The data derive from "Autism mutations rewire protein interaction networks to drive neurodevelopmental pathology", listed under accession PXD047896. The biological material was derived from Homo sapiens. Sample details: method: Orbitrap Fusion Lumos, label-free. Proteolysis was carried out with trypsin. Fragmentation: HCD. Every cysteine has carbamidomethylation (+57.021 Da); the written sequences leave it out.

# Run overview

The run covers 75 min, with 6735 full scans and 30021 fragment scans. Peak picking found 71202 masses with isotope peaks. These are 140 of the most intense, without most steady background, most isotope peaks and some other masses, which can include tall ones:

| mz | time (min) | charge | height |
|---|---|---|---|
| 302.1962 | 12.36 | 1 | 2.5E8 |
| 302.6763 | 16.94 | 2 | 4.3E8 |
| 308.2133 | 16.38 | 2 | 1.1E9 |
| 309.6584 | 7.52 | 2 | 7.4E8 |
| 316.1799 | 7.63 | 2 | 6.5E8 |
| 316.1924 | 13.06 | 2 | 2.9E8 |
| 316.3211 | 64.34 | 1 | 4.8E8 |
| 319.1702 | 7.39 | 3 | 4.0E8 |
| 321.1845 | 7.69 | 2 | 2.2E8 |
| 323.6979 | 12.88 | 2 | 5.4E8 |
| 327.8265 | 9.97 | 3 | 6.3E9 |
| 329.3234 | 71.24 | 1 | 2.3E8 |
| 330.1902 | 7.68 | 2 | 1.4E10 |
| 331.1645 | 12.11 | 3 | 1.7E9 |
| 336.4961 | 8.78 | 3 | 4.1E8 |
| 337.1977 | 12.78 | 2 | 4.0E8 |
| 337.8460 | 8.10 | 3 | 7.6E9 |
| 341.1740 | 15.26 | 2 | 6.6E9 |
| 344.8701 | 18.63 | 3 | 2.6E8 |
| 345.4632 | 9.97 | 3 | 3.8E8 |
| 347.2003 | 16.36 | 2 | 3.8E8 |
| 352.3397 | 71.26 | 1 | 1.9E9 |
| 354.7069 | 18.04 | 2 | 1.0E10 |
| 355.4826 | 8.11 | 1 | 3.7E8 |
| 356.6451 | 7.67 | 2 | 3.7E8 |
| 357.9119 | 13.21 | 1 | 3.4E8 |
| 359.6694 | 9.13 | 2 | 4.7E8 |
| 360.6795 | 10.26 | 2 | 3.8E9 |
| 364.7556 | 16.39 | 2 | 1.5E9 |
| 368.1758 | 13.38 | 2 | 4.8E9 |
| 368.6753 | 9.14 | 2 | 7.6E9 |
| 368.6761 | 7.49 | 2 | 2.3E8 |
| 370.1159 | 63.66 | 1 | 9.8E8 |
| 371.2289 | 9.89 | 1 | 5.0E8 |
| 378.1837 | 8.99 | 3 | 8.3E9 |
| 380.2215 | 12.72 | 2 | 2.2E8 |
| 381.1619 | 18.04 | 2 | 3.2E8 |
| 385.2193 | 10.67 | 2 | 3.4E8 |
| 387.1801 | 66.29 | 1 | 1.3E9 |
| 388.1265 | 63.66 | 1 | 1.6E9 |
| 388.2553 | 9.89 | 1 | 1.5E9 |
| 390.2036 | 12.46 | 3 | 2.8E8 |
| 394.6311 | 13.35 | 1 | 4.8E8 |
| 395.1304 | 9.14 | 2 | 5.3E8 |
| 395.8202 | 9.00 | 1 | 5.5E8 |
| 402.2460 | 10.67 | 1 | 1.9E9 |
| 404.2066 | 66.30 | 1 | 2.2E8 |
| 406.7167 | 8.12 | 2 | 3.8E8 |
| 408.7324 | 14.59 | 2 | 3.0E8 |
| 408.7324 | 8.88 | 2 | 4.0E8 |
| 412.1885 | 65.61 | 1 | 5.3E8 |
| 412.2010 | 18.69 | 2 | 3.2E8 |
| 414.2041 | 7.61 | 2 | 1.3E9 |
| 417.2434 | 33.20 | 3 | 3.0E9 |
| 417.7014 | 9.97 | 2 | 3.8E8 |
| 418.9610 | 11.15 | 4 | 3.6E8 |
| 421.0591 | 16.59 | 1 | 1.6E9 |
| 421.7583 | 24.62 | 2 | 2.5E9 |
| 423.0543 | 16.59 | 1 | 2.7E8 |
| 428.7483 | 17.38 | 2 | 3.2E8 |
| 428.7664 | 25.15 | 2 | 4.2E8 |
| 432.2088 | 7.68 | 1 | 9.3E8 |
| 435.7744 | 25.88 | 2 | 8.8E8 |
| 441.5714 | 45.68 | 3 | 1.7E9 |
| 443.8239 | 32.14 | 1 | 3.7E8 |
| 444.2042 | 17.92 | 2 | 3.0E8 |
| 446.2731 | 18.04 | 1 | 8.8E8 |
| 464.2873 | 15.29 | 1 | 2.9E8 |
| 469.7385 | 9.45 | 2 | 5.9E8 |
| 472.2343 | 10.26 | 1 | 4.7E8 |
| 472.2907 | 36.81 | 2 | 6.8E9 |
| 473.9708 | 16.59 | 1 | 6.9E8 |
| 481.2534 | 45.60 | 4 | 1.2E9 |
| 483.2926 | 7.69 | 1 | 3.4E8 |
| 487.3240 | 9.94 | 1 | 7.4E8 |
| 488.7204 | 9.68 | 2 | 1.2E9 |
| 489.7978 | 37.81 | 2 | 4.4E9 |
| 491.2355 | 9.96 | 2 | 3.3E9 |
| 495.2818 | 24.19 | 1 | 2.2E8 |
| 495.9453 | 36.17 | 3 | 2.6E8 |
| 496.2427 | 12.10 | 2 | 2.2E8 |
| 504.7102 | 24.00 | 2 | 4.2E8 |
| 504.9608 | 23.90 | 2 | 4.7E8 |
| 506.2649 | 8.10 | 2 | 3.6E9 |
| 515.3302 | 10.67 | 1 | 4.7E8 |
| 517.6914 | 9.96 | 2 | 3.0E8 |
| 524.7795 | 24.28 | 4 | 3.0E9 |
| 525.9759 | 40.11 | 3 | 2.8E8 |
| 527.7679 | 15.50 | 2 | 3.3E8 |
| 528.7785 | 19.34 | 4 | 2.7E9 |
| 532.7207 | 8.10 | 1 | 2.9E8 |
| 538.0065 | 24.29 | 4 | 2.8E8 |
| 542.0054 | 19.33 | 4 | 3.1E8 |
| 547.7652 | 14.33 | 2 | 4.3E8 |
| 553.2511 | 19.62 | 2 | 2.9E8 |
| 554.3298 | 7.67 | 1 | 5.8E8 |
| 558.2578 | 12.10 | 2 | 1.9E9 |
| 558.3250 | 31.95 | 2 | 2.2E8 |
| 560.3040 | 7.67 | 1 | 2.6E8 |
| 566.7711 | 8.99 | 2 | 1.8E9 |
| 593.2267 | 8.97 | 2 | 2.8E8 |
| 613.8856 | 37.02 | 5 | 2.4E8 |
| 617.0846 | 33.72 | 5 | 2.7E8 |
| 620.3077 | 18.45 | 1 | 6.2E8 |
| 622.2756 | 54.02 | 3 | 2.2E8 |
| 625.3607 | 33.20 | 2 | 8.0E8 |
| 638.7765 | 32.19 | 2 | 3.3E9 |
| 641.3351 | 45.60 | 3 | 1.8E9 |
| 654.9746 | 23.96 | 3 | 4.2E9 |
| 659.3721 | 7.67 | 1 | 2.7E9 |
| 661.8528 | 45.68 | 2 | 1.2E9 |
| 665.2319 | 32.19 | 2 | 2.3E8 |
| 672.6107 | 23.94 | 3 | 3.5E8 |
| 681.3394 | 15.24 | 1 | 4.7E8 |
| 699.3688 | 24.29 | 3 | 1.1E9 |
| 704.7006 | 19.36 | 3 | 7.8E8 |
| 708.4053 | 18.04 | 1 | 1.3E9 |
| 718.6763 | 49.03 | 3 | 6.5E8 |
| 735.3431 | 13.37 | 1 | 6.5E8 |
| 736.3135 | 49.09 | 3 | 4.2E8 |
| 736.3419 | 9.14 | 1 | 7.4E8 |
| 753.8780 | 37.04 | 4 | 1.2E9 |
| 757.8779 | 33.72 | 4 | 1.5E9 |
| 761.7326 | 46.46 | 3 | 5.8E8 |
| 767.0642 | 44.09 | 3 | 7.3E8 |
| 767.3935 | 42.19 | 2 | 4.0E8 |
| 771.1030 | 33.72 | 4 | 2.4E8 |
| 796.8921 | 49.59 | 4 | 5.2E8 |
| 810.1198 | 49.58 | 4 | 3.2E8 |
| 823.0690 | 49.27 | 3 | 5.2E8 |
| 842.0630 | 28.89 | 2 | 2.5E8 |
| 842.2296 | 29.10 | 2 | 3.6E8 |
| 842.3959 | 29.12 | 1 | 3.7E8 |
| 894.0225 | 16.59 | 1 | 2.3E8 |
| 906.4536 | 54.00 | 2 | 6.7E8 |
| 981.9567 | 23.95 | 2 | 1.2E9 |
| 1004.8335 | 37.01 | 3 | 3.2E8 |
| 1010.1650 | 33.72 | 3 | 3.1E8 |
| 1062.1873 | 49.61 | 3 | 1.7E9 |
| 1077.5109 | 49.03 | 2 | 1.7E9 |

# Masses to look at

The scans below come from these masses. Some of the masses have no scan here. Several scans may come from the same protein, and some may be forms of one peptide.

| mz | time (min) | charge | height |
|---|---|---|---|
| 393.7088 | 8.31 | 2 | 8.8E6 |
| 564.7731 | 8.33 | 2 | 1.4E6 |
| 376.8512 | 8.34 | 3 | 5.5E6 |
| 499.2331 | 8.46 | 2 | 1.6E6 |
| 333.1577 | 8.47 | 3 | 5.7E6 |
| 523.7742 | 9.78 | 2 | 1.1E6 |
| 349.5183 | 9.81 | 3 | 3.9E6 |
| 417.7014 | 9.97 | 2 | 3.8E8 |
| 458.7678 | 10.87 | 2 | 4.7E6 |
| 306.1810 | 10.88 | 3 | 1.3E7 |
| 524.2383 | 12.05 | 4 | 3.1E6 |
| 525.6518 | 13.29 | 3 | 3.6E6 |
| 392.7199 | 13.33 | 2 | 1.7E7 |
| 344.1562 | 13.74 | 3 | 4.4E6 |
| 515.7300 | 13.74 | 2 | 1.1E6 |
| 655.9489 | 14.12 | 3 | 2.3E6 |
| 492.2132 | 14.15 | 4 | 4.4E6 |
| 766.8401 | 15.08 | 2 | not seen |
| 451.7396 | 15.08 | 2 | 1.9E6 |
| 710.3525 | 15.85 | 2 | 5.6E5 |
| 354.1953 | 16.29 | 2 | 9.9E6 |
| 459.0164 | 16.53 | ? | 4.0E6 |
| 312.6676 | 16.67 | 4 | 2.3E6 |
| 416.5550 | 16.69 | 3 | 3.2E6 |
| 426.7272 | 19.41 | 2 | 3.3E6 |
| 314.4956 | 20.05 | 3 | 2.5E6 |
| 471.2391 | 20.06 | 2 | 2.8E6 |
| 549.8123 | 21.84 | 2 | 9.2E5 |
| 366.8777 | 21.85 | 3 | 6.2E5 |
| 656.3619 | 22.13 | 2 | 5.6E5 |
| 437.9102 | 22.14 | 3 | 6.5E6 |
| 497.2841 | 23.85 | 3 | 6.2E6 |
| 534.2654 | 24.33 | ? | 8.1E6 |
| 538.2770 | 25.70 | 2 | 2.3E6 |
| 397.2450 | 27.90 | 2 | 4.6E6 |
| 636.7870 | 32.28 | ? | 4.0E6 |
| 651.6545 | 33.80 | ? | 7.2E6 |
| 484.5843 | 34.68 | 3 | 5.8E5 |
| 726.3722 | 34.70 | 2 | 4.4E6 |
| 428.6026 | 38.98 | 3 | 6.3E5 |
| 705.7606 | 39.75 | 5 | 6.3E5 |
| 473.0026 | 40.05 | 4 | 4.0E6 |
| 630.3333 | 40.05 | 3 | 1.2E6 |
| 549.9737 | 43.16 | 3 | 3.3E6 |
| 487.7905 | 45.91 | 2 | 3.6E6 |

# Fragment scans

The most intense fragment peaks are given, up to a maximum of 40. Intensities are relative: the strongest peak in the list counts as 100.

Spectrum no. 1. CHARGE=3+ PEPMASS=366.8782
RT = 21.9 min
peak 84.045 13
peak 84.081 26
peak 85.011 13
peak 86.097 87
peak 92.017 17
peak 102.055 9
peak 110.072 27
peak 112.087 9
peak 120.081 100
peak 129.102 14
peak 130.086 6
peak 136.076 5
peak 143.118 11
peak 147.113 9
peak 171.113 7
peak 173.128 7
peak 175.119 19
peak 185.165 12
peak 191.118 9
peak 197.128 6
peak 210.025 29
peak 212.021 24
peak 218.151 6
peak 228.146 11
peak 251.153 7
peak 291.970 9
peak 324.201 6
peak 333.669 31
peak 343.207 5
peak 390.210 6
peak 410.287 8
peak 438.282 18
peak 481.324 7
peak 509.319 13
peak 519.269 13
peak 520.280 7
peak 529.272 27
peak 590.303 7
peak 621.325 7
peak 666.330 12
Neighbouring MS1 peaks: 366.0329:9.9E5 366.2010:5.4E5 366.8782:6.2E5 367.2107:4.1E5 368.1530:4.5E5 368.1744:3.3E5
Fragment matches: 86.097 [L/I immonium] | 112.087 [R-NH3 immonium] | 175.119 [y_1] | 228.146 [b_2] | 410.287 [a_4] | 438.282 [b_4] | 481.324 [a_5] | 509.319 [b_5] | 519.269 [y_4] | 590.303 [y_5]
Leading candidate: RAPLAAGTWR [confident]
Source protein: Melanoma-associated antigen D1 (MAGED1, Q9Y5V3)

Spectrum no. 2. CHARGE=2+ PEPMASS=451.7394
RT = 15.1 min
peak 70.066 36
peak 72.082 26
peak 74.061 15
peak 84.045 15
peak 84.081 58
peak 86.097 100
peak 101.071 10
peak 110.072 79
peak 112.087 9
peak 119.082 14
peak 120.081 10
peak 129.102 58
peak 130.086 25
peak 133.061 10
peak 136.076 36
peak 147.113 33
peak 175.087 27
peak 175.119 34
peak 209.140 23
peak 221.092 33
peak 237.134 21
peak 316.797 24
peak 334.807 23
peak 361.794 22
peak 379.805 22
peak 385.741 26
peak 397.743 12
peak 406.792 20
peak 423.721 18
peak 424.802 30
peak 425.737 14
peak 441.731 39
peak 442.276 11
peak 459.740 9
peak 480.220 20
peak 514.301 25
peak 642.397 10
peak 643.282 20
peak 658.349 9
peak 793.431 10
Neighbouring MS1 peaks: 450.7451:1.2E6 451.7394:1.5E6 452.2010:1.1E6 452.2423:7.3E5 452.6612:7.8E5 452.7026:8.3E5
Fragment matches: 72.082 [V immonium] | 84.045 [E-H2O immonium] | 84.081 [K-NH3 immonium] | 86.097 [L/I immonium] | 110.072 [H immonium] | 129.102 [y_1-H2O] | 130.086 [y_1-NH3] | 136.076 [Y immonium] | 147.113 [y_1] | 209.140 [a_2] | 237.134 [b_2] | 480.220 [b_4] | 643.282 [b_5]
Leading candidate: HVENYLK [confident]
Source protein: Delta(24)-sterol reductase (DHCR24, Q15392)

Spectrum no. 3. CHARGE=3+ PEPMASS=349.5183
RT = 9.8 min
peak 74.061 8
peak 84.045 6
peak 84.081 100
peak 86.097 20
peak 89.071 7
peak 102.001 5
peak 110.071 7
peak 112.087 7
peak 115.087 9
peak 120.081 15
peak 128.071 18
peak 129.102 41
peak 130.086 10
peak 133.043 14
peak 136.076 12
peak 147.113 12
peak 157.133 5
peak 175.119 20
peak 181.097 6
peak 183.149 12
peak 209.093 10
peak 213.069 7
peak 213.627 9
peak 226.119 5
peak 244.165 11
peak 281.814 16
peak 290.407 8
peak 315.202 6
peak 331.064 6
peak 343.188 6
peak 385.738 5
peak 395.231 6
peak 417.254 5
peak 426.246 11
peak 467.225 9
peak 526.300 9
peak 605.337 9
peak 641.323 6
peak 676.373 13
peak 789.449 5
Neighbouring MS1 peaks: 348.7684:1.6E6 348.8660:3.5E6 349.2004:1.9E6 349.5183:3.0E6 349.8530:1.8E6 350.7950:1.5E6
Fragment matches: 74.061 [T immonium] | 84.081 [K-NH3 immonium] | 86.097 [L/I immonium] | 112.087 [R-NH3 immonium] | 133.043 [a_1] | 175.119 [y_1] | 395.231 [y_7^2] | 417.254 [y_3] | 605.337 [y_5] | 676.373 [y_6] | 789.449 [y_7]
Leading candidate: CPLASTNKR [confident]
Source protein: Protein POLR1D, isoform 2 (POLR1D, P0DPB5)

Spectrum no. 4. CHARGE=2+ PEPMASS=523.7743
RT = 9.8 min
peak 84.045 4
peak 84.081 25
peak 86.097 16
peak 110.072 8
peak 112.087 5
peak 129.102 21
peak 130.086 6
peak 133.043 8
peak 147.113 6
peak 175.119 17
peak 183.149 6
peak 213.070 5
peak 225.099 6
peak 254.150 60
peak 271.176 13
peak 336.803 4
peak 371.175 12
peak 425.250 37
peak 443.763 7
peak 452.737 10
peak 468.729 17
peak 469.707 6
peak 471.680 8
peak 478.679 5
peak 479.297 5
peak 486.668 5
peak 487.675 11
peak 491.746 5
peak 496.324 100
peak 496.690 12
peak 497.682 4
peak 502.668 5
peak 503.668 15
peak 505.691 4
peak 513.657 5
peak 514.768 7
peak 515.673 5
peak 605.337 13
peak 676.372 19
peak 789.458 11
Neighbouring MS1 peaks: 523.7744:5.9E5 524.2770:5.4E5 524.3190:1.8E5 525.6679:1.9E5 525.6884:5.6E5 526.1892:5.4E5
Same neutral mass as scan 3, in a different charge state and at about the same time. Shared peaks include scan 3's y_1, y_5, y_6 and y_7.
Fragment matches: 84.081 [K-NH3 immonium] | 86.097 [L/I immonium] | 112.087 [R-NH3 immonium] | 133.043 [a_1] | 175.119 [y_1] | 371.175 [b_3] | 443.763 [y_8^2] | 514.768 [p-H2O^2] | 605.337 [y_5] | 676.372 [y_6] | 789.458 [y_7]
Leading candidate: CPLASTNKR [confident]
Source protein: Protein POLR1D, isoform 2 (POLR1D, P0DPB5)

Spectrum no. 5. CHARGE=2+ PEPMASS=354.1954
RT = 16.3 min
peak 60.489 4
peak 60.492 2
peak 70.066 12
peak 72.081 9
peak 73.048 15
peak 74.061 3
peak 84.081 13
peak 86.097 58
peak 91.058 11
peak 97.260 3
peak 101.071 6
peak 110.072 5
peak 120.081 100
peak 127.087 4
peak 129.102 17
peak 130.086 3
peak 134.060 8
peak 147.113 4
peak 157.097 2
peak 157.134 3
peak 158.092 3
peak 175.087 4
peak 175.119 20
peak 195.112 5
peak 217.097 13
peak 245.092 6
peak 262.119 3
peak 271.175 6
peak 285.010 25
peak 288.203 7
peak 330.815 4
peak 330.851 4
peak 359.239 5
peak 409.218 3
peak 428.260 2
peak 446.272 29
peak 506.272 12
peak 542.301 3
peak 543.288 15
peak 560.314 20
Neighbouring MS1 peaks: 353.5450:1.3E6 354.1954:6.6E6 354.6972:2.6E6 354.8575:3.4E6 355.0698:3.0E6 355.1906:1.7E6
Fragment matches: 86.097 [L/I immonium] | 120.081 [F immonium] | 158.092 [y_1-NH3] | 175.119 [y_1] | 262.119 [b_3] | 359.239 [y_3] | 428.260 [y_4-H2O] | 446.272 [y_4] | 542.301 [y_6-H2O] | 543.288 [y_6-NH3] | 560.314 [y_6]
Leading candidate: FGGSLAR [fairly confident]
Source protein: Mannose-P-dolichol utilization defect 1 protein (MPDU1, O75352)

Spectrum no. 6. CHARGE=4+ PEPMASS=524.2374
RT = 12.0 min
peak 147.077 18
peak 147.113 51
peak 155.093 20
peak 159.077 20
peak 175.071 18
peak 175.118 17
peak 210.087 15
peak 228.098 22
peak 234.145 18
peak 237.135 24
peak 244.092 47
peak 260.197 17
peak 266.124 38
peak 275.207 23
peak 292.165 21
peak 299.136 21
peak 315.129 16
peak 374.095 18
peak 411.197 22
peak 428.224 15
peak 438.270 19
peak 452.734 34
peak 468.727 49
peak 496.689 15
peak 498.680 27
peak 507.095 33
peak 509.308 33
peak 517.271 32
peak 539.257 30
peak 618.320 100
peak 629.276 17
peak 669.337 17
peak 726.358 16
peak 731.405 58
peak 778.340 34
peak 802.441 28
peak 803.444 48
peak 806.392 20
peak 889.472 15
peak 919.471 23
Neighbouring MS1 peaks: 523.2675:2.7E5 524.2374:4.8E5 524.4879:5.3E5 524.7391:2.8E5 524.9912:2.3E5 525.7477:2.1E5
Fragment matches: 147.077 [a_2] | 147.113 [y_1] | 175.071 [b_2] | 275.207 [y_2] | 411.197 [b_4] | 438.270 [y_3] | 509.308 [y_4] | 539.257 [b_5] | 669.337 [y_5] | 726.358 [y_6] | 778.340 [y_13^2]
Leading candidate: SSVHQPGSHYCQGCAYKK [confident]
Source protein: Cysteine-rich PDZ-binding protein (CRIPT, Q9P021)

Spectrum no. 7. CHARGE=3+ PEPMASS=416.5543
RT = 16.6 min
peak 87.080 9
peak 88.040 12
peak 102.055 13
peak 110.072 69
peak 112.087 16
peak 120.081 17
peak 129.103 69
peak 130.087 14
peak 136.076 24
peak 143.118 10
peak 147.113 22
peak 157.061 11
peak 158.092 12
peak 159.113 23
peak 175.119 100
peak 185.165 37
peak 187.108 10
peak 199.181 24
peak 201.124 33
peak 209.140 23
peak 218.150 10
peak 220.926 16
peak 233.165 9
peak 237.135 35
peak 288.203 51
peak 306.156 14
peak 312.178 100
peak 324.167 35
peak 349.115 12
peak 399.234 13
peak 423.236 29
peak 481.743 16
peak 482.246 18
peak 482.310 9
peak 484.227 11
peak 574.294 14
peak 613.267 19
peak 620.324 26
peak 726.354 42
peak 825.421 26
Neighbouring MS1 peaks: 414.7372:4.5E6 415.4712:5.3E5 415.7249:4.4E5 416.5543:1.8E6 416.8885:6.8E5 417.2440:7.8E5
Fragment matches: 88.040 [D immonium] | 102.055 [E immonium] | 110.072 [H immonium] | 112.087 [R-NH3 immonium] | 158.092 [y_1-NH3] | 159.113 [a_2] | 175.119 [y_1] | 187.108 [b_2] | 209.140 [internal VH-CO] | 237.135 [internal VH] | 306.156 [internal SVH-H2O] | 312.178 [y_2] | 324.167 [internal SVH] | 423.236 [b_4] | 481.743 [y_8^2] | 482.246 [y_8^2 13C] | 484.227 [y_4] | 613.267 [y_5] | 726.354 [y_6] | 825.421 [y_7]
Leading candidate: VSVHVIEGDHR [confident]
Source protein: Fatty acid synthase (FASN, P49327)

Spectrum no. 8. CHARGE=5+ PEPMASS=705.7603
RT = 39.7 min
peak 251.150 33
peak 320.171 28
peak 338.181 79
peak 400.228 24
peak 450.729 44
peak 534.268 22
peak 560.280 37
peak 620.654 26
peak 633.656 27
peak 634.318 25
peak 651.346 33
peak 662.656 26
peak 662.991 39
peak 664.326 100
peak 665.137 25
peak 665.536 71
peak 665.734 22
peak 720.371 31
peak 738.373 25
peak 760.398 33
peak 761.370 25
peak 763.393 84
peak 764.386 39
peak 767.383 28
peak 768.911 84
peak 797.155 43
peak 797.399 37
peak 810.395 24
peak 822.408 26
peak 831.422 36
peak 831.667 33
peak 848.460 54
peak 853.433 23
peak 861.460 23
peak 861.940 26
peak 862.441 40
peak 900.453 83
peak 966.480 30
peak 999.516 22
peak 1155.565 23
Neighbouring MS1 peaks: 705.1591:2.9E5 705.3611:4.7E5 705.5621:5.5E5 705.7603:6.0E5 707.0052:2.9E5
Fragment matches: 251.150 [internal LH] | 320.171 [b_3-H2O] | 338.181 [b_3] | 450.729 [y_8^2] | 620.654 [y_17^3] | 651.346 [b_6] | 662.656 [b_17^3] | 662.991 [b_17^3 13C] | 664.326 [y_6] | 665.137 [y_29^5] | 720.371 [y_13^2] | 738.373 [b_7] | 760.398 [y_14-NH3^2] | 763.393 [y_7] | 768.911 [y_14^2] | 853.433 [y_16-NH3^2] | 861.940 [y_16^2] | 862.441 [y_16^2 13C] | 900.453 [y_8] | 966.480 [b_9] | 999.516 [y_9] | 1155.565 [b_20^2]
Leading candidate: SLHLEASLDKELYYHGEPLNVNVHVTNNSTK picked at isotope +3 [fairly confident]
Source protein: Beta-arrestin-2 (ARRB2, P32121)

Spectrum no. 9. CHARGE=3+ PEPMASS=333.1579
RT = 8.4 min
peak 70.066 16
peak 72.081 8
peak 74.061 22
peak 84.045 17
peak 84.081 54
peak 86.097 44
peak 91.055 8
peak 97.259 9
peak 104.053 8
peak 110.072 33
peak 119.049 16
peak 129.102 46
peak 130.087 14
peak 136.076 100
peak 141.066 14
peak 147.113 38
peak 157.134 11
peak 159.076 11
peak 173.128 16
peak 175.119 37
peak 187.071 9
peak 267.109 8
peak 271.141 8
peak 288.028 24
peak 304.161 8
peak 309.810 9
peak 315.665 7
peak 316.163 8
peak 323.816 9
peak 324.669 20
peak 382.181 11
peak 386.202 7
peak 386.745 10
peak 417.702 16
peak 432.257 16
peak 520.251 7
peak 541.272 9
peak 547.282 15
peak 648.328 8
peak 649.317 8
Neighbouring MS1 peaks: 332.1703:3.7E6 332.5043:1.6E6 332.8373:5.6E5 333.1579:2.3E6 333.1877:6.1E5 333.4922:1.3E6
Fragment matches: 84.045 [E-H2O immonium] | 84.081 [K-NH3 immonium] | 136.076 [Y immonium] | 175.119 [y_1] | 304.161 [y_2] | 315.665 [y_5-H2O^2] | 324.669 [y_5^2] | 382.181 [y_6^2] | 417.702 [y_7^2] | 648.328 [y_5]
Leading candidate: YADEKSER [confident]
Source protein: A-kinase anchor protein 6 (AKAP6, Q13023)

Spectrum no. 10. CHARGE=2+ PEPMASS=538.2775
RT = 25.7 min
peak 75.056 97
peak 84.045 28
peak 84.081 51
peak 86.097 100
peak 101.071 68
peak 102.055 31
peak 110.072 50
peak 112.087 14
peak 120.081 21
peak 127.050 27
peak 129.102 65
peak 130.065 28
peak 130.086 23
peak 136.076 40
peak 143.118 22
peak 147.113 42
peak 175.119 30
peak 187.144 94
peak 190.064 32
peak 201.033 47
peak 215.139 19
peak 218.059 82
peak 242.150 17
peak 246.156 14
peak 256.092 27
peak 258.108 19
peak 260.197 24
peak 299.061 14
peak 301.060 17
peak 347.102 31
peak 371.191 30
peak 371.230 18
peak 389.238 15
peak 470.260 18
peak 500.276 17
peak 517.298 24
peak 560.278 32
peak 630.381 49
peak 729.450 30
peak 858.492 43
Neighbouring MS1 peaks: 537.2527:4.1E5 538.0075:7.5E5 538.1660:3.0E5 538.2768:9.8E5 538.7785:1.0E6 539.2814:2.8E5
Fragment matches: 84.045 [E-H2O immonium] | 84.081 [K-NH3 immonium] | 86.097 [L/I immonium] | 101.071 [Q immonium] | 102.055 [E immonium] | 129.102 [y_1-H2O] | 130.086 [y_1-NH3] | 147.113 [y_1] | 190.064 [a_2] | 218.059 [b_2] | 260.197 [y_2] | 347.102 [b_3] | 371.191 [internal IQE] | 371.230 [y_3-H2O] | 389.238 [y_3] | 470.260 [internal EVIQ] | 500.276 [y_4-NH3] | 517.298 [y_4] | 630.381 [y_5] | 729.450 [y_6] | 858.492 [y_7]
Leading candidate: GCEVIQEIK [confident]
Source protein: RNA-binding protein RO60 (RO60, P10155)

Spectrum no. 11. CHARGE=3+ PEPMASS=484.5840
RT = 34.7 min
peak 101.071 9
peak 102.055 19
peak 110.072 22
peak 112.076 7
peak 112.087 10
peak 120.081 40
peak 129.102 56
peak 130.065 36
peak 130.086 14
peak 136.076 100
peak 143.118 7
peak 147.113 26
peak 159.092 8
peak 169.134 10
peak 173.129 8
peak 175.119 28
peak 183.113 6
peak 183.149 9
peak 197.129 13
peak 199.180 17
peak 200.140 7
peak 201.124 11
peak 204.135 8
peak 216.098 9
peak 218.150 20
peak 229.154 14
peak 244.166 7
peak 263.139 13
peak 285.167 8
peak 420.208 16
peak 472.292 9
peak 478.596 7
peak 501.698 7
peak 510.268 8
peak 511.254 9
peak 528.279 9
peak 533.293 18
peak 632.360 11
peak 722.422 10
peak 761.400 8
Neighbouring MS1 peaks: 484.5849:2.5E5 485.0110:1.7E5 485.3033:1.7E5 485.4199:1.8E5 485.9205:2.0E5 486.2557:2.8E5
Fragment matches: 101.071 [a_1] | 102.055 [E immonium] | 129.102 [y_1-H2O] | 130.086 [y_1-NH3] | 136.076 [Y immonium] | 147.113 [y_1] | 200.140 [y_2-H2O] | 201.124 [y_2-NH3] | 218.150 [y_2] | 420.208 [y_4] | 510.268 [b_5-H2O] | 511.254 [b_5-NH3] | 528.279 [b_5] | 533.293 [y_5] | 632.360 [y_6] | 761.400 [y_7]
Leading candidate: QISQAYEVLSDAK [confident]
Source protein: DnaJ homolog subfamily A member 1 (DNAJA1, P31689)

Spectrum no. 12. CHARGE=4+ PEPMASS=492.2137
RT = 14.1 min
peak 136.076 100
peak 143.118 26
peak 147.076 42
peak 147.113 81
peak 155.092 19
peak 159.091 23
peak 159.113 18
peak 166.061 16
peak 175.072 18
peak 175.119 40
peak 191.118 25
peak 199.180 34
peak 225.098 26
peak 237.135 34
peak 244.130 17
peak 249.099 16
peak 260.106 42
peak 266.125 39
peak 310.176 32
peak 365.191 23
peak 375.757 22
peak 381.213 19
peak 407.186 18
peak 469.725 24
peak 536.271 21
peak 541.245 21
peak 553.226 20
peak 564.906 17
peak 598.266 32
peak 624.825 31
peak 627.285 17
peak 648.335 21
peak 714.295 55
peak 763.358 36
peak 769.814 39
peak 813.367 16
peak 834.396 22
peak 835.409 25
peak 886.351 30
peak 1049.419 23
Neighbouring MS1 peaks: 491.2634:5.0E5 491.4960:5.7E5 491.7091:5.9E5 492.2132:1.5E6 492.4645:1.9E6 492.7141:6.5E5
Relative to scan 6, this peptide measures about 128.09 Da lighter. The peaks in common include scan 6's b_2 and y_1. Moved by the same mass, divided by the ion's charge: scan 6's y_3 to 310.176 (y_2 here), y_4 to 381.213 (y_3 here), y_5 to 541.245 (y_4 here), y_6 to 598.266 (y_5 here), y_13^2 to 714.295 (y_12^2 here).
Fragment matches: 136.076 [Y immonium] | 147.076 [a_2] | 147.113 [y_1] | 175.072 [b_2] | 225.098 [internal SH] | 237.135 [internal VH] | 266.125 [internal HQ] | 310.176 [y_2] | 365.191 [internal VHQ] | 381.213 [y_3] | 541.245 [y_4] | 564.906 [y_14^3] | 598.266 [y_5] | 714.295 [y_12^2] | 769.814 [y_13-NH3^2] | 886.351 [y_7] | 1049.419 [y_8]
Leading candidate: SSVHQPGSHYCQGCAYK [confident]
Source protein: Cysteine-rich PDZ-binding protein (CRIPT, Q9P021)

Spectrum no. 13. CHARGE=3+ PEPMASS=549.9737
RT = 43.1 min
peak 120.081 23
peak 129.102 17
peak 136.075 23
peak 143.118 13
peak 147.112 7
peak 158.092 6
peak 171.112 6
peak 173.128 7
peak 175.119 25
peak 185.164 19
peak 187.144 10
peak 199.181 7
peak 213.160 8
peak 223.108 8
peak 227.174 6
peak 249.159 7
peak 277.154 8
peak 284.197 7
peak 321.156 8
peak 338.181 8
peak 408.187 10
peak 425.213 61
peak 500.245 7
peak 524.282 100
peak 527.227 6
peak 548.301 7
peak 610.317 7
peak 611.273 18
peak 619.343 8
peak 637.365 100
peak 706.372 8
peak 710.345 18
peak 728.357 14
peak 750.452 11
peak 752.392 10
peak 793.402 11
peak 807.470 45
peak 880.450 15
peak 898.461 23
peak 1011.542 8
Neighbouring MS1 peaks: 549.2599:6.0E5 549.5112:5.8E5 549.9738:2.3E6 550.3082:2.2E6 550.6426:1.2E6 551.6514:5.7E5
Fragment matches: 136.075 [Y immonium] | 143.118 [internal LG-CO] | 158.092 [y_1-NH3] | 171.112 [internal LG] | 175.119 [y_1] | 185.164 [internal VL-CO] | 199.181 [internal IL-CO] | 213.160 [internal VL] | 227.174 [internal IL] | 284.197 [internal LGI] | 321.156 [y_2-NH3] | 338.181 [y_2] | 408.187 [y_3-NH3] | 425.213 [y_3] | 500.245 [b_5] | 524.282 [y_4] | 611.273 [b_6-H2O] | 637.365 [y_5] | 710.345 [b_7-H2O] | 728.357 [b_7] | 750.452 [y_6] | 807.470 [y_7] | 880.450 [b_9-H2O] | 898.461 [b_9] | 1011.542 [b_10]
Leading candidate: EGANKEVLGILVSYR [confident]
Source protein: Beta-arrestin-2 (ARRB2, P32121)

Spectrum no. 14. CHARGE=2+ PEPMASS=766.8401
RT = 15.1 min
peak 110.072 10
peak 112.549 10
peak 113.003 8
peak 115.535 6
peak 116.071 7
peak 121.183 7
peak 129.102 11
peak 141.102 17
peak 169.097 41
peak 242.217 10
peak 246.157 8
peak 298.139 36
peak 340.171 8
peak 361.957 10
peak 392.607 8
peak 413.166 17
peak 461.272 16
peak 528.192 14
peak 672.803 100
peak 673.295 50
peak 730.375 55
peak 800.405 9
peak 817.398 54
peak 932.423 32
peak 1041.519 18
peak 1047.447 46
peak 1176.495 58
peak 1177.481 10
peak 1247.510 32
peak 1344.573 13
Fragment matches: 129.102 [y_1-H2O] | 141.102 [internal PA-CO] | 169.097 [internal PA] | 298.139 [internal PAE] | 413.166 [internal PAED] | 461.272 [y_4] | 528.192 [internal PAEDD] | 672.803 [y_13^2] | 730.375 [y_7] | 817.398 [y_8] | 932.423 [y_9] | 1047.447 [y_10] | 1176.495 [y_11] | 1247.510 [y_12] | 1344.573 [y_13]
Leading candidate: STPAEDDSPGDSQVK [confident]
Source protein: Isoform 4 of LIM domain and actin-binding protein 1 (LIMA1, Q9UHB6-4)

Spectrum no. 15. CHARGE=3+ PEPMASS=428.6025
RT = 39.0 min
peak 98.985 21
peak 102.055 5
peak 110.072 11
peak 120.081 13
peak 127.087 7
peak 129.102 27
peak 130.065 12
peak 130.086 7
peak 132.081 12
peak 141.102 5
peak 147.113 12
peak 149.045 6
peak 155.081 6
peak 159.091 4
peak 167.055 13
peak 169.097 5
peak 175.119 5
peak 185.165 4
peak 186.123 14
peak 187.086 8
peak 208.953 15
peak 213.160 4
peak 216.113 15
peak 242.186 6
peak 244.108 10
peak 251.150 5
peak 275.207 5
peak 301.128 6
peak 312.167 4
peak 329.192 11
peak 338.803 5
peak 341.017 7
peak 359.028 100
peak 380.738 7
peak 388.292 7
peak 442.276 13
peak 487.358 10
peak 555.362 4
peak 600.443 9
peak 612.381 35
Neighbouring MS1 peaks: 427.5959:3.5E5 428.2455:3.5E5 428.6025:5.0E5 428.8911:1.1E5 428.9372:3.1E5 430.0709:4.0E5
Fragment matches: 102.055 [E immonium] | 129.102 [y_1-H2O] | 130.086 [y_1-NH3] | 147.113 [y_1] | 186.123 [a_2] | 275.207 [y_2] | 388.292 [y_3] | 487.358 [y_4] | 600.443 [y_5]
Leading candidate: NVEELVIVLKK [fairly confident]
Source protein: Coatomer subunit beta (COPB1, P53618)

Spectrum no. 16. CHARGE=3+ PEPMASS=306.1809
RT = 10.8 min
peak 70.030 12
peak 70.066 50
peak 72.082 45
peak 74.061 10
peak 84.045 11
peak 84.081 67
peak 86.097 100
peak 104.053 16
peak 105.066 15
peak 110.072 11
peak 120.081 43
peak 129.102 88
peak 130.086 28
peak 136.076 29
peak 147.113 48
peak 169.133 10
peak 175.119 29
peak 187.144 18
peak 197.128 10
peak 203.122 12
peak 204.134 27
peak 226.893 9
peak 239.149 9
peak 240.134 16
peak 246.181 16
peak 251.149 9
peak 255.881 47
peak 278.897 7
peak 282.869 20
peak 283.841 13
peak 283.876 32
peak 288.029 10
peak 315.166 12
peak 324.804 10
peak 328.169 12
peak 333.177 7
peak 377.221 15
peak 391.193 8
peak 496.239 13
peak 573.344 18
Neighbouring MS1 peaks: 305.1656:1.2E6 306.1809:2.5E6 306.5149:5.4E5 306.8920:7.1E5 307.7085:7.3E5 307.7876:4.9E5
Fragment matches: 70.066 [P immonium] | 72.082 [V immonium] | 74.061 [y_1^2] | 84.045 [Q-NH3 immonium] | 84.081 [K-NH3 immonium] | 104.053 [M immonium] | 129.102 [y_1-H2O] | 130.086 [y_1-NH3] | 147.113 [y_1] | 246.181 [y_2] | 328.169 [internal PVM] | 377.221 [y_3] | 573.344 [y_5]
Leading candidate: SQKPVMVK [confident]
Source protein: Large ribosomal subunit protein eL28 (RPL28, P46779)

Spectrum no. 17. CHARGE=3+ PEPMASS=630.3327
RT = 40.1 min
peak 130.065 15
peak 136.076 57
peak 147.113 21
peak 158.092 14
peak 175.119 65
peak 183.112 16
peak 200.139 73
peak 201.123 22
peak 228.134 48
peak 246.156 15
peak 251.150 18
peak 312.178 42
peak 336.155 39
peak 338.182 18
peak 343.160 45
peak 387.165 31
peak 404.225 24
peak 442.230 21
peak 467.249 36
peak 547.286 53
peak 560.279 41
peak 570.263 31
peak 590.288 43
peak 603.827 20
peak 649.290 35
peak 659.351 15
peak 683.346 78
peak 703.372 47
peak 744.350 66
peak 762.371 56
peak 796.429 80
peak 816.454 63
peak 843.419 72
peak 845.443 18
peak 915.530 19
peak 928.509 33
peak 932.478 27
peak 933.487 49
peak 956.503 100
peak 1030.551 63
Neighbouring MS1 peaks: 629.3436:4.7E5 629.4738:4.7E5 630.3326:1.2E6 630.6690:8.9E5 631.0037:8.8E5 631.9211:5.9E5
Fragment matches: 158.092 [y_1-NH3] | 175.119 [y_1] | 251.150 [internal IH] | 312.178 [y_2] | 467.249 [y_7^2] | 547.286 [b_9^2] | 570.263 [y_4] | 603.827 [b_10^2] | 683.346 [y_5] | 744.350 [b_6] | 796.429 [y_6] | 843.419 [b_7] | 928.509 [a_8] | 933.487 [y_7] | 956.503 [b_8]
Leading candidate: TRDELEVIHLIEEHR [confident]
Source protein: RNA-binding protein RO60 (RO60, P10155)

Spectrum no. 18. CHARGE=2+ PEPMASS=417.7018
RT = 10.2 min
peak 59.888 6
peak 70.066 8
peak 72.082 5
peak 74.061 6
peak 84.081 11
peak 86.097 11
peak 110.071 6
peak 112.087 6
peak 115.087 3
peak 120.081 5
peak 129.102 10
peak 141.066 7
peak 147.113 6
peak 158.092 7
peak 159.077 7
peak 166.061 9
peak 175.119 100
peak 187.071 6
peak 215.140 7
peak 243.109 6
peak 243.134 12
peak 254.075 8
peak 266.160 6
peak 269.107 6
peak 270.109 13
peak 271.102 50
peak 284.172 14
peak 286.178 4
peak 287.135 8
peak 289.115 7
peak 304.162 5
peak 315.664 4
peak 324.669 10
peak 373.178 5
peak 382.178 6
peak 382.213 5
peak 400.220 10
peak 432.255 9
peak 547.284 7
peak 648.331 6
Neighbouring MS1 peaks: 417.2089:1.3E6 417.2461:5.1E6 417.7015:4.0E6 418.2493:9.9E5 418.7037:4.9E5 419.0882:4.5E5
Fragment matches: 74.061 [T immonium] | 84.081 [K-NH3 immonium] | 112.087 [R-NH3 immonium] | 129.102 [y_1-H2O] | 147.113 [y_1] | 159.077 [a_2] | 187.071 [b_2] | 270.109 [b_3-H2O] | 315.664 [y_5-H2O^2] | 324.669 [y_5^2] | 432.255 [y_3] | 547.284 [y_4] | 648.331 [y_5]
Leading candidate: GETDREK [leaning] / EGSEKER [doubtful]
Source protein: Pleckstrin homology domain-containing family H member 2 (PLEKHH2, Q8IVE3), if the peptide is right

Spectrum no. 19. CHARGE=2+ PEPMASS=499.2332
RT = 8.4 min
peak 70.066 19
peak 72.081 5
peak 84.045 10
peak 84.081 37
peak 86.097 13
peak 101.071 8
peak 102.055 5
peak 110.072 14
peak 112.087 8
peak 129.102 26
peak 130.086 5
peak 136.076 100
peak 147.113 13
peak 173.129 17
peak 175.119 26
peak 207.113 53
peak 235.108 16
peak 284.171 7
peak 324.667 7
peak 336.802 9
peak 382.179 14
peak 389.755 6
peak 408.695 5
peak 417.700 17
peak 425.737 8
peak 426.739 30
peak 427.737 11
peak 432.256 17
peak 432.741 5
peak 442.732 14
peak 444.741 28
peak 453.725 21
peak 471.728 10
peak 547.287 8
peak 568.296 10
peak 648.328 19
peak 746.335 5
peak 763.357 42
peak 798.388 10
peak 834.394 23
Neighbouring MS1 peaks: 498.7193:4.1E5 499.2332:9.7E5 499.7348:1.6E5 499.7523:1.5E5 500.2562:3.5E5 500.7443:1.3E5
The same neutral mass as scan 9, in a different charge state and at about the same time. The peaks in common include that scan's y_1, y_5, y_5^2, y_6^2 and y_7^2.
Fragment matches: 84.045 [E-H2O immonium] | 84.081 [K-NH3 immonium] | 102.055 [E immonium] | 112.087 [R-NH3 immonium] | 136.076 [Y immonium] | 175.119 [y_1] | 207.113 [a_2] | 235.108 [b_2] | 324.667 [y_5^2] | 382.179 [y_6^2] | 408.695 [y_7-H2O^2] | 417.700 [y_7^2] | 648.328 [y_5] | 746.335 [y_6-NH3] | 763.357 [y_6] | 834.394 [y_7]
Leading candidate: YADEKSER [fairly confident]
Source protein: A-kinase anchor protein 6 (AKAP6, Q13023)

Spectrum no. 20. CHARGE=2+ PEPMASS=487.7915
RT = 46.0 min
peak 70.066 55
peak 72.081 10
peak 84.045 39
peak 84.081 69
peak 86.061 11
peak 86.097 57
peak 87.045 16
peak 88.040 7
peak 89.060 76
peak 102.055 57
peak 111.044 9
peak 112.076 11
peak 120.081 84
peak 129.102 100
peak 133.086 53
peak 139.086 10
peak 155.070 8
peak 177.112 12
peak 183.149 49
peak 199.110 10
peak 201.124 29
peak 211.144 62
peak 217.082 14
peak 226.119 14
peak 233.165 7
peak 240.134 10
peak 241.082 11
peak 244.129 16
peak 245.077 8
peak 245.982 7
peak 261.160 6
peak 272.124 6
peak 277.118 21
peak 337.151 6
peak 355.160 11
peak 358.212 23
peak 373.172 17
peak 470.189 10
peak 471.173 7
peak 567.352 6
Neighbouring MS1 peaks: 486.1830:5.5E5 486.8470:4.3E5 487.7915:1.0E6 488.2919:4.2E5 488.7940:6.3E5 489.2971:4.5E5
Fragment matches: none
Leading candidate: unknown

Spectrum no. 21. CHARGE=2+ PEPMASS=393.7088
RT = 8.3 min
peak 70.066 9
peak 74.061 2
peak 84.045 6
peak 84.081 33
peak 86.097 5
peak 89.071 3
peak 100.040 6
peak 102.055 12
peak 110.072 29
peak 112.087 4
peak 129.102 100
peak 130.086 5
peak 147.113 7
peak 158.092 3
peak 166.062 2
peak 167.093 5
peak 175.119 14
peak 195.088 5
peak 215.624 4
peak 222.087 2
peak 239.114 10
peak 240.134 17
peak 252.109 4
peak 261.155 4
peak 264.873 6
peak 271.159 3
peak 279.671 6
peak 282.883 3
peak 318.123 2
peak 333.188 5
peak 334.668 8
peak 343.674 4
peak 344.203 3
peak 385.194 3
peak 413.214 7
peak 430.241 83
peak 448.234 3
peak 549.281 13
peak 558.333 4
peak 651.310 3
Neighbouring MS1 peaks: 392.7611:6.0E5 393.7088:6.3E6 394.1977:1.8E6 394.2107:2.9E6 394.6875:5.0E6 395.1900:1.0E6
Fragment matches: 70.066 [P immonium] | 74.061 [T immonium] | 84.045 [E-H2O immonium] | 84.081 [K-NH3 immonium] | 100.040 [b_1] | 102.055 [E immonium] | 112.087 [R-NH3 immonium] | 158.092 [y_1-NH3] | 175.119 [y_1] | 215.624 [y_4^2] | 271.159 [y_5-NH3^2] | 279.671 [y_5^2] | 333.188 [y_3] | 385.194 [p-NH3^2] | 413.214 [y_4-NH3] | 430.241 [y_4] | 558.333 [y_5]
Leading candidate: [Acetyl]-GEKPGTR [confident]
Source protein: Beta-arrestin-2 (ARRB2, P32121)

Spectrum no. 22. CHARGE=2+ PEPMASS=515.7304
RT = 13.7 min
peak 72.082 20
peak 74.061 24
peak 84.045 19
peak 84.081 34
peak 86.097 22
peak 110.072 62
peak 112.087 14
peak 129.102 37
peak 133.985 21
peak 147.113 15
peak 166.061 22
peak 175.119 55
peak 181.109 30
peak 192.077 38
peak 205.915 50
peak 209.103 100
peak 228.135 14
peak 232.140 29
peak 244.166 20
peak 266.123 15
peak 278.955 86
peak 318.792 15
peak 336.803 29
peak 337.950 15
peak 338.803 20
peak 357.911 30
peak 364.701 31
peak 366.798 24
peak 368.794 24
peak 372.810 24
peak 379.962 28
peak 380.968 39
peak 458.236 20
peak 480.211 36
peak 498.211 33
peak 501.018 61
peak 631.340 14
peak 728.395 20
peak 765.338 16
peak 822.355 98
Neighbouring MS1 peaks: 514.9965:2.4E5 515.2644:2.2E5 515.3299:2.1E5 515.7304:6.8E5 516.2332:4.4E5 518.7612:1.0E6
Fragment matches: 84.045 [E-H2O immonium] | 110.072 [H immonium] | 112.087 [R-NH3 immonium] | 175.119 [y_1] | 181.109 [a_2] | 209.103 [b_2] | 232.140 [y_2] | 266.123 [b_3] | 458.236 [y_4] | 480.211 [y_8^2] | 765.338 [y_6] | 822.355 [y_7]
Leading candidate: AHGCFPEGR [confident]
Source protein: Interferon regulatory factor 2-binding protein 2 (IRF2BP2, Q7Z5L9)

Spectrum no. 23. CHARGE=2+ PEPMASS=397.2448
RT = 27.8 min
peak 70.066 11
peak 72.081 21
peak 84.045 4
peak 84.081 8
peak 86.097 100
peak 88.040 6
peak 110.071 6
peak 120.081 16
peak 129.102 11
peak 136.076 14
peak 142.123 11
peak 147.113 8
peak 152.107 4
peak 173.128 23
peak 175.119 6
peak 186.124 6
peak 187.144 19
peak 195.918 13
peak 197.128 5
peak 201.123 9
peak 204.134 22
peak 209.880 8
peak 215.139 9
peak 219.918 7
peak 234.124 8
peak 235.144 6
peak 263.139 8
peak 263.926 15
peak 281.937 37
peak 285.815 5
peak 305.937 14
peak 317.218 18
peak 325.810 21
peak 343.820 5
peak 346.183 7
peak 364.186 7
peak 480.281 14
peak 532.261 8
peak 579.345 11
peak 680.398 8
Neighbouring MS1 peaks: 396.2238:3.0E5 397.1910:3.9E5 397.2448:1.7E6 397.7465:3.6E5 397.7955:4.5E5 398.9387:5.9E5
Fragment matches: 72.081 [V immonium] | 84.081 [K-NH3 immonium] | 86.097 [L/I immonium] | 129.102 [y_1-H2O] | 136.076 [Y immonium] | 147.113 [y_1] | 173.128 [internal TV-CO] | 186.124 [y_2-H2O] | 187.144 [a_2] | 197.128 [b_2-H2O] | 201.123 [internal TV] | 204.134 [y_2] | 215.139 [b_2] | 235.144 [internal VY-CO] | 263.139 [internal VY] | 317.218 [y_3] | 364.186 [internal TVY] | 480.281 [y_4] | 579.345 [y_5] | 680.398 [y_6]
Leading candidate: LTVYLGK [fairly confident]
Source protein: Beta-arrestin-2 (ARRB2, P32121) (or a close relative)

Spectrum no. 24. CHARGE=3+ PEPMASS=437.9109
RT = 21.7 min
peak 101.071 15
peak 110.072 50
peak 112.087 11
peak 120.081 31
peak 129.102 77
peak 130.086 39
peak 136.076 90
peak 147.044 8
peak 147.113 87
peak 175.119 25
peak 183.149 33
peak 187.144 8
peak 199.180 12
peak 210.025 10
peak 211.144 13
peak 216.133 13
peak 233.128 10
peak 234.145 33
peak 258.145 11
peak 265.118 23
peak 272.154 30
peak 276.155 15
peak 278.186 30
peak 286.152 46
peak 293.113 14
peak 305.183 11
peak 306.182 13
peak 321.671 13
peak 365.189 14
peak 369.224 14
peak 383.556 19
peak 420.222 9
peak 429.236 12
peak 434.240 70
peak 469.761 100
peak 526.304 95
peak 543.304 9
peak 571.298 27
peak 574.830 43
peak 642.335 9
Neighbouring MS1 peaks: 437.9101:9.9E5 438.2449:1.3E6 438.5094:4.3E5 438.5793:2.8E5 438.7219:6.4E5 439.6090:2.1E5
Fragment matches: 112.087 [R-NH3 immonium] | 136.076 [Y immonium] | 175.119 [y_1] | 233.128 [a_2] | 369.224 [y_3] | 383.556 [y_11^3] | 434.240 [y_8^2] | 469.761 [y_9^2] | 526.304 [y_10^2] | 574.830 [y_11^2]
Leading candidate: YPLAAAAERPPR [confident]
Source protein: Interferon regulatory factor 2-binding protein 2 (IRF2BP2, Q7Z5L9)

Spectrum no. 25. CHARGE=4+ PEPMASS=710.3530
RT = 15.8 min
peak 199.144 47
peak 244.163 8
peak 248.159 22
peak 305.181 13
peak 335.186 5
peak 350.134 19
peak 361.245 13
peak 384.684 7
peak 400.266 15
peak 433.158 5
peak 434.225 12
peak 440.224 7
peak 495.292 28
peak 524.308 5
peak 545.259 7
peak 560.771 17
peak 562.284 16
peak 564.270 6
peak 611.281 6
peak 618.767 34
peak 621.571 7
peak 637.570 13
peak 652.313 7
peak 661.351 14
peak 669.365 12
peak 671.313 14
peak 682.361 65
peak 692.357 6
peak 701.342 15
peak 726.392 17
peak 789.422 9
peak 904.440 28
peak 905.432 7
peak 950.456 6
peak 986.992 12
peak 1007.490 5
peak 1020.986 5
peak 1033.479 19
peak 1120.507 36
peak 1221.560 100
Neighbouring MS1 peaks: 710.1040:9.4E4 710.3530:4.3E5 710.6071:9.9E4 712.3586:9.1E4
Fragment matches: 335.186 [y_6^2] | 384.684 [b_6^2] | 400.266 [y_3] | 669.365 [y_6] | 671.313 [b_5] | 701.342 [b_12^2] | 726.392 [y_7] | 950.456 [b_17^2]
Leading candidate: QRQEEPPPGPQ[Deamidated]RPDQSAAAAGPGDPKR [tentative] / QRQEEPPPGPQRPDQSAAAAGPGDPKR picked at isotope +1 [doubtful] / QRQEEPPPGPQRPDQ[Deamidated]SAAAAGPGDPKR [doubtful]
Source protein: Telomerase RNA component interacting RNase (TRIR, Q9BQ61), if the peptide is right

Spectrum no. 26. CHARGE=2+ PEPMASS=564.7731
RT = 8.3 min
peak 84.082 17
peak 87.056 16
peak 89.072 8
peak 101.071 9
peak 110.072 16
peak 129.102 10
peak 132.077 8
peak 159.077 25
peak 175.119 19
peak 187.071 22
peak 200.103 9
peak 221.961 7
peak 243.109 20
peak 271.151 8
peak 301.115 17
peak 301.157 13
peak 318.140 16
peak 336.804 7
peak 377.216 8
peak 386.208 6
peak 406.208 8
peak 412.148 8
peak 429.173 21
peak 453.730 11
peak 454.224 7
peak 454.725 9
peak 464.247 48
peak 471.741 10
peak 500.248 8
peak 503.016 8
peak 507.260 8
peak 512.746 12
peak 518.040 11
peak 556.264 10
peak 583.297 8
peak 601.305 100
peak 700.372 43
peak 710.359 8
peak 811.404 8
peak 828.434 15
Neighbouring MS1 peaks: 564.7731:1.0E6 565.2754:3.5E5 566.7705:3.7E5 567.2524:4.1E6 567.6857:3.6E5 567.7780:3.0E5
Fragment matches: 87.056 [N immonium] | 101.071 [Q immonium] | 110.072 [H immonium] | 159.077 [a_2] | 175.119 [y_1] | 187.071 [b_2] | 243.109 [internal NQ] | 301.115 [b_3] | 301.157 [y_5^2] | 377.216 [y_3] | 406.208 [y_7-NH3^2] | 412.148 [b_4-NH3] | 429.173 [b_4] | 464.247 [y_4] | 471.741 [y_8^2] | 507.260 [y_9^2] | 556.264 [p-NH3^2] | 583.297 [y_5-H2O] | 601.305 [y_5] | 700.372 [y_6] | 811.404 [y_7-NH3] | 828.434 [y_7]
Leading candidate: DANQVHSTTR [confident]
Source protein: Interferon regulatory factor 2-binding protein 2 (IRF2BP2, Q7Z5L9)

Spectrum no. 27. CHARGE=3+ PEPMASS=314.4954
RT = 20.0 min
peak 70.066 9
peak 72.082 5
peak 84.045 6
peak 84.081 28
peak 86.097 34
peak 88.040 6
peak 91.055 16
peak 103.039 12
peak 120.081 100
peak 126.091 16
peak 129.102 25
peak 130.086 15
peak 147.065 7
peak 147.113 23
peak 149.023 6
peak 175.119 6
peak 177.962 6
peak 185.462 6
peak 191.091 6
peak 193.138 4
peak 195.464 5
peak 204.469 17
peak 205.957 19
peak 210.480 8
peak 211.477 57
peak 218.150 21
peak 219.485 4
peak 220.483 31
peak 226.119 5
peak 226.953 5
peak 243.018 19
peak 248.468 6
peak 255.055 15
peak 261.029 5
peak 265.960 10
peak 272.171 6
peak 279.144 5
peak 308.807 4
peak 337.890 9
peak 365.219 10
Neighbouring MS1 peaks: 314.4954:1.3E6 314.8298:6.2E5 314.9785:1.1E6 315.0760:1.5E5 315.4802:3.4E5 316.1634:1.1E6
Fragment matches: 84.081 [K-NH3 immonium] | 86.097 [L/I immonium] | 88.040 [D immonium] | 120.081 [F immonium] | 129.102 [y_1-H2O] | 130.086 [y_1-NH3] | 147.113 [y_1] | 218.150 [y_2] | 365.219 [y_3]
Leading candidate: SLDNFFAK [fairly confident]
Source protein: Protein CDV3 homolog (CDV3, Q9UKY7)

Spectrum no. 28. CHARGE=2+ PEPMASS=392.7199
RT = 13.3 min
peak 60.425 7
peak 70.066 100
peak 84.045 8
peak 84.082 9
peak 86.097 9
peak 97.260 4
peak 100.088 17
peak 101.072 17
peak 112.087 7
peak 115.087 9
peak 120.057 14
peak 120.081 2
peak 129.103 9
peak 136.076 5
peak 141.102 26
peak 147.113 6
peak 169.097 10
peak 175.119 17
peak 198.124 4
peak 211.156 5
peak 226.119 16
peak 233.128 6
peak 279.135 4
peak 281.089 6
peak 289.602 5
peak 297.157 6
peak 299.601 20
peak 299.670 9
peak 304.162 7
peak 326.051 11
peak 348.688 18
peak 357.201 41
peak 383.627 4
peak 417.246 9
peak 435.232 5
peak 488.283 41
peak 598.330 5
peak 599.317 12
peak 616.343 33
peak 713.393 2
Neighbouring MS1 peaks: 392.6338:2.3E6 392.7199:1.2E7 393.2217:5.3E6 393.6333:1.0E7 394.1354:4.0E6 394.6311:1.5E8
Fragment matches: 70.066 [P immonium] | 84.045 [E-H2O immonium] | 86.097 [L/I immonium] | 101.072 [Q immonium] | 112.087 [R-NH3 immonium] | 141.102 [a_2] | 169.097 [b_2] | 175.119 [y_1] | 198.124 [internal PQ-CO] | 226.119 [internal PQ] | 297.157 [b_3] | 299.670 [y_5-H2O^2] | 304.162 [y_2] | 348.688 [y_6-NH3^2] | 357.201 [y_6^2] | 417.246 [y_3] | 488.283 [y_4] | 598.330 [y_5-H2O] | 599.317 [y_5-NH3] | 616.343 [y_5] | 713.393 [y_6]
Leading candidate: APQALER [confident]
Source protein: Interferon regulatory factor 2-binding protein 2 (IRF2BP2, Q7Z5L9)

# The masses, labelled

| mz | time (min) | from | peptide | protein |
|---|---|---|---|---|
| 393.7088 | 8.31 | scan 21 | [Acetyl]-GEKPGTR | ARRB2 |
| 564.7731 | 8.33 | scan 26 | DANQVHSTTR | IRF2BP2 |
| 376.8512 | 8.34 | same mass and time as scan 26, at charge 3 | DANQVHSTTR | IRF2BP2 |
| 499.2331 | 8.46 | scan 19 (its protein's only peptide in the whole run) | YADEKSER | AKAP6 (rests on one peptide) |
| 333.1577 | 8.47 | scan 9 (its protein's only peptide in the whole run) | YADEKSER | AKAP6 (rests on one peptide) |
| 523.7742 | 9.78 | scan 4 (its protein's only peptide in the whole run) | CPLASTNKR | POLR1D (rests on one peptide) |
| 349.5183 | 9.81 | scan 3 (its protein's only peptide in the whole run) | CPLASTNKR | POLR1D (rests on one peptide) |
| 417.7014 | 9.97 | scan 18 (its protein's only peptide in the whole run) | GETDREK (uncertain) | PLEKHH2, if the peptide is right (rests on one peptide) |
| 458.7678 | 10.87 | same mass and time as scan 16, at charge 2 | SQKPVMVK | RPL28 |
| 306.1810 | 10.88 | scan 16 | SQKPVMVK | RPL28 |
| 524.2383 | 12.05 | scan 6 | SSVHQPGSHYCQGCAYKK | CRIPT |
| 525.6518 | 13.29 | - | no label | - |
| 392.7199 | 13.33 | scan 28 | APQALER | IRF2BP2 |
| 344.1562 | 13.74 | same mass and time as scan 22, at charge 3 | AHGCFPEGR | IRF2BP2 |
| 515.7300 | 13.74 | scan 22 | AHGCFPEGR | IRF2BP2 |
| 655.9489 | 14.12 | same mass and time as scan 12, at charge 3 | SSVHQPGSHYCQGCAYK | CRIPT |
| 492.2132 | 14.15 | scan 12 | SSVHQPGSHYCQGCAYK | CRIPT |
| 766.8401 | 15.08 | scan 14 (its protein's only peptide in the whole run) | STPAEDDSPGDSQVK | LIMA1 (rests on one peptide) |
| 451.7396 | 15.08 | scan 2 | HVENYLK | DHCR24 |
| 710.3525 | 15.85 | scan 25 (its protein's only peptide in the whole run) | QRQEEPPPGPQ[Deamidated]RPDQSAAAAGPGDPKR (uncertain) | TRIR, if the peptide is right (rests on one peptide) |
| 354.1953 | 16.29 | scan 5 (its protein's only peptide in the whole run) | FGGSLAR | MPDU1 (rests on one peptide) |
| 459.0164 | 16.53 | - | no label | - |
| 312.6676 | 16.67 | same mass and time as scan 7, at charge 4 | VSVHVIEGDHR | FASN |
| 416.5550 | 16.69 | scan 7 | VSVHVIEGDHR | FASN |
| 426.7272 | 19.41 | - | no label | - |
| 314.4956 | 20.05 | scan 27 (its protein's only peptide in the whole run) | SLDNFFAK | CDV3 (rests on one peptide) |
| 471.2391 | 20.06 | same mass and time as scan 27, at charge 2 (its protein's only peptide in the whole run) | SLDNFFAK | CDV3 (rests on one peptide) |
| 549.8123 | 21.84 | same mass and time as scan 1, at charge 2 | RAPLAAGTWR | MAGED1 |
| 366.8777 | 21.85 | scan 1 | RAPLAAGTWR | MAGED1 |
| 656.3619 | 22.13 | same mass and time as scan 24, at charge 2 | YPLAAAAERPPR | IRF2BP2 |
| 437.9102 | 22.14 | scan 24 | YPLAAAAERPPR | IRF2BP2 |
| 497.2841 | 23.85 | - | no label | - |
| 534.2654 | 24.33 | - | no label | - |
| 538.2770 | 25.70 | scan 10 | GCEVIQEIK | RO60 |
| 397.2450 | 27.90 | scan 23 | LTVYLGK | ARRB2 (or a close relative) |
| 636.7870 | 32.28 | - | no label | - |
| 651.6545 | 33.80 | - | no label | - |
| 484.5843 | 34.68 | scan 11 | QISQAYEVLSDAK | DNAJA1 |
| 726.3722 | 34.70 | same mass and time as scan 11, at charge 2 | QISQAYEVLSDAK | DNAJA1 |
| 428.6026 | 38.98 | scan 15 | NVEELVIVLKK | COPB1 |
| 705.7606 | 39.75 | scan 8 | SLHLEASLDKELYYHGEPLNVNVHVTNNSTK picked at isotope +3 | ARRB2 |
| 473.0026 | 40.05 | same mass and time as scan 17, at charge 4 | TRDELEVIHLIEEHR | RO60 |
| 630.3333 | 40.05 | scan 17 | TRDELEVIHLIEEHR | RO60 |
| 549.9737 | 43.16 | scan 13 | EGANKEVLGILVSYR | ARRB2 |
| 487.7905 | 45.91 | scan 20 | no label | - |

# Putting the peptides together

- Scans 6 and 12: 2 peptides of Cysteine-rich PDZ-binding protein (CRIPT, Q9P021). These scans cover residues 63-80 of its 101 residues.
- Scans 8, 13, 21 and 23: 4 peptides of Beta-arrestin-2 (ARRB2, P32121). These scans cover residues 2-8, 19-25, 197-227 and 309-323 of its 409 residues. 1 of the peptides could also come from a close relative.
- Scans 10 and 17: 2 peptides of RNA-binding protein RO60 (RO60, P10155). These scans cover residues 70-78 and 238-252 of its 538 residues.
- Scans 22, 24, 26 and 28: 4 peptides of Interferon regulatory factor 2-binding protein 2 (IRF2BP2, Q7Z5L9). These scans cover residues 62-70, 110-128 and 443-452 of its 587 residues.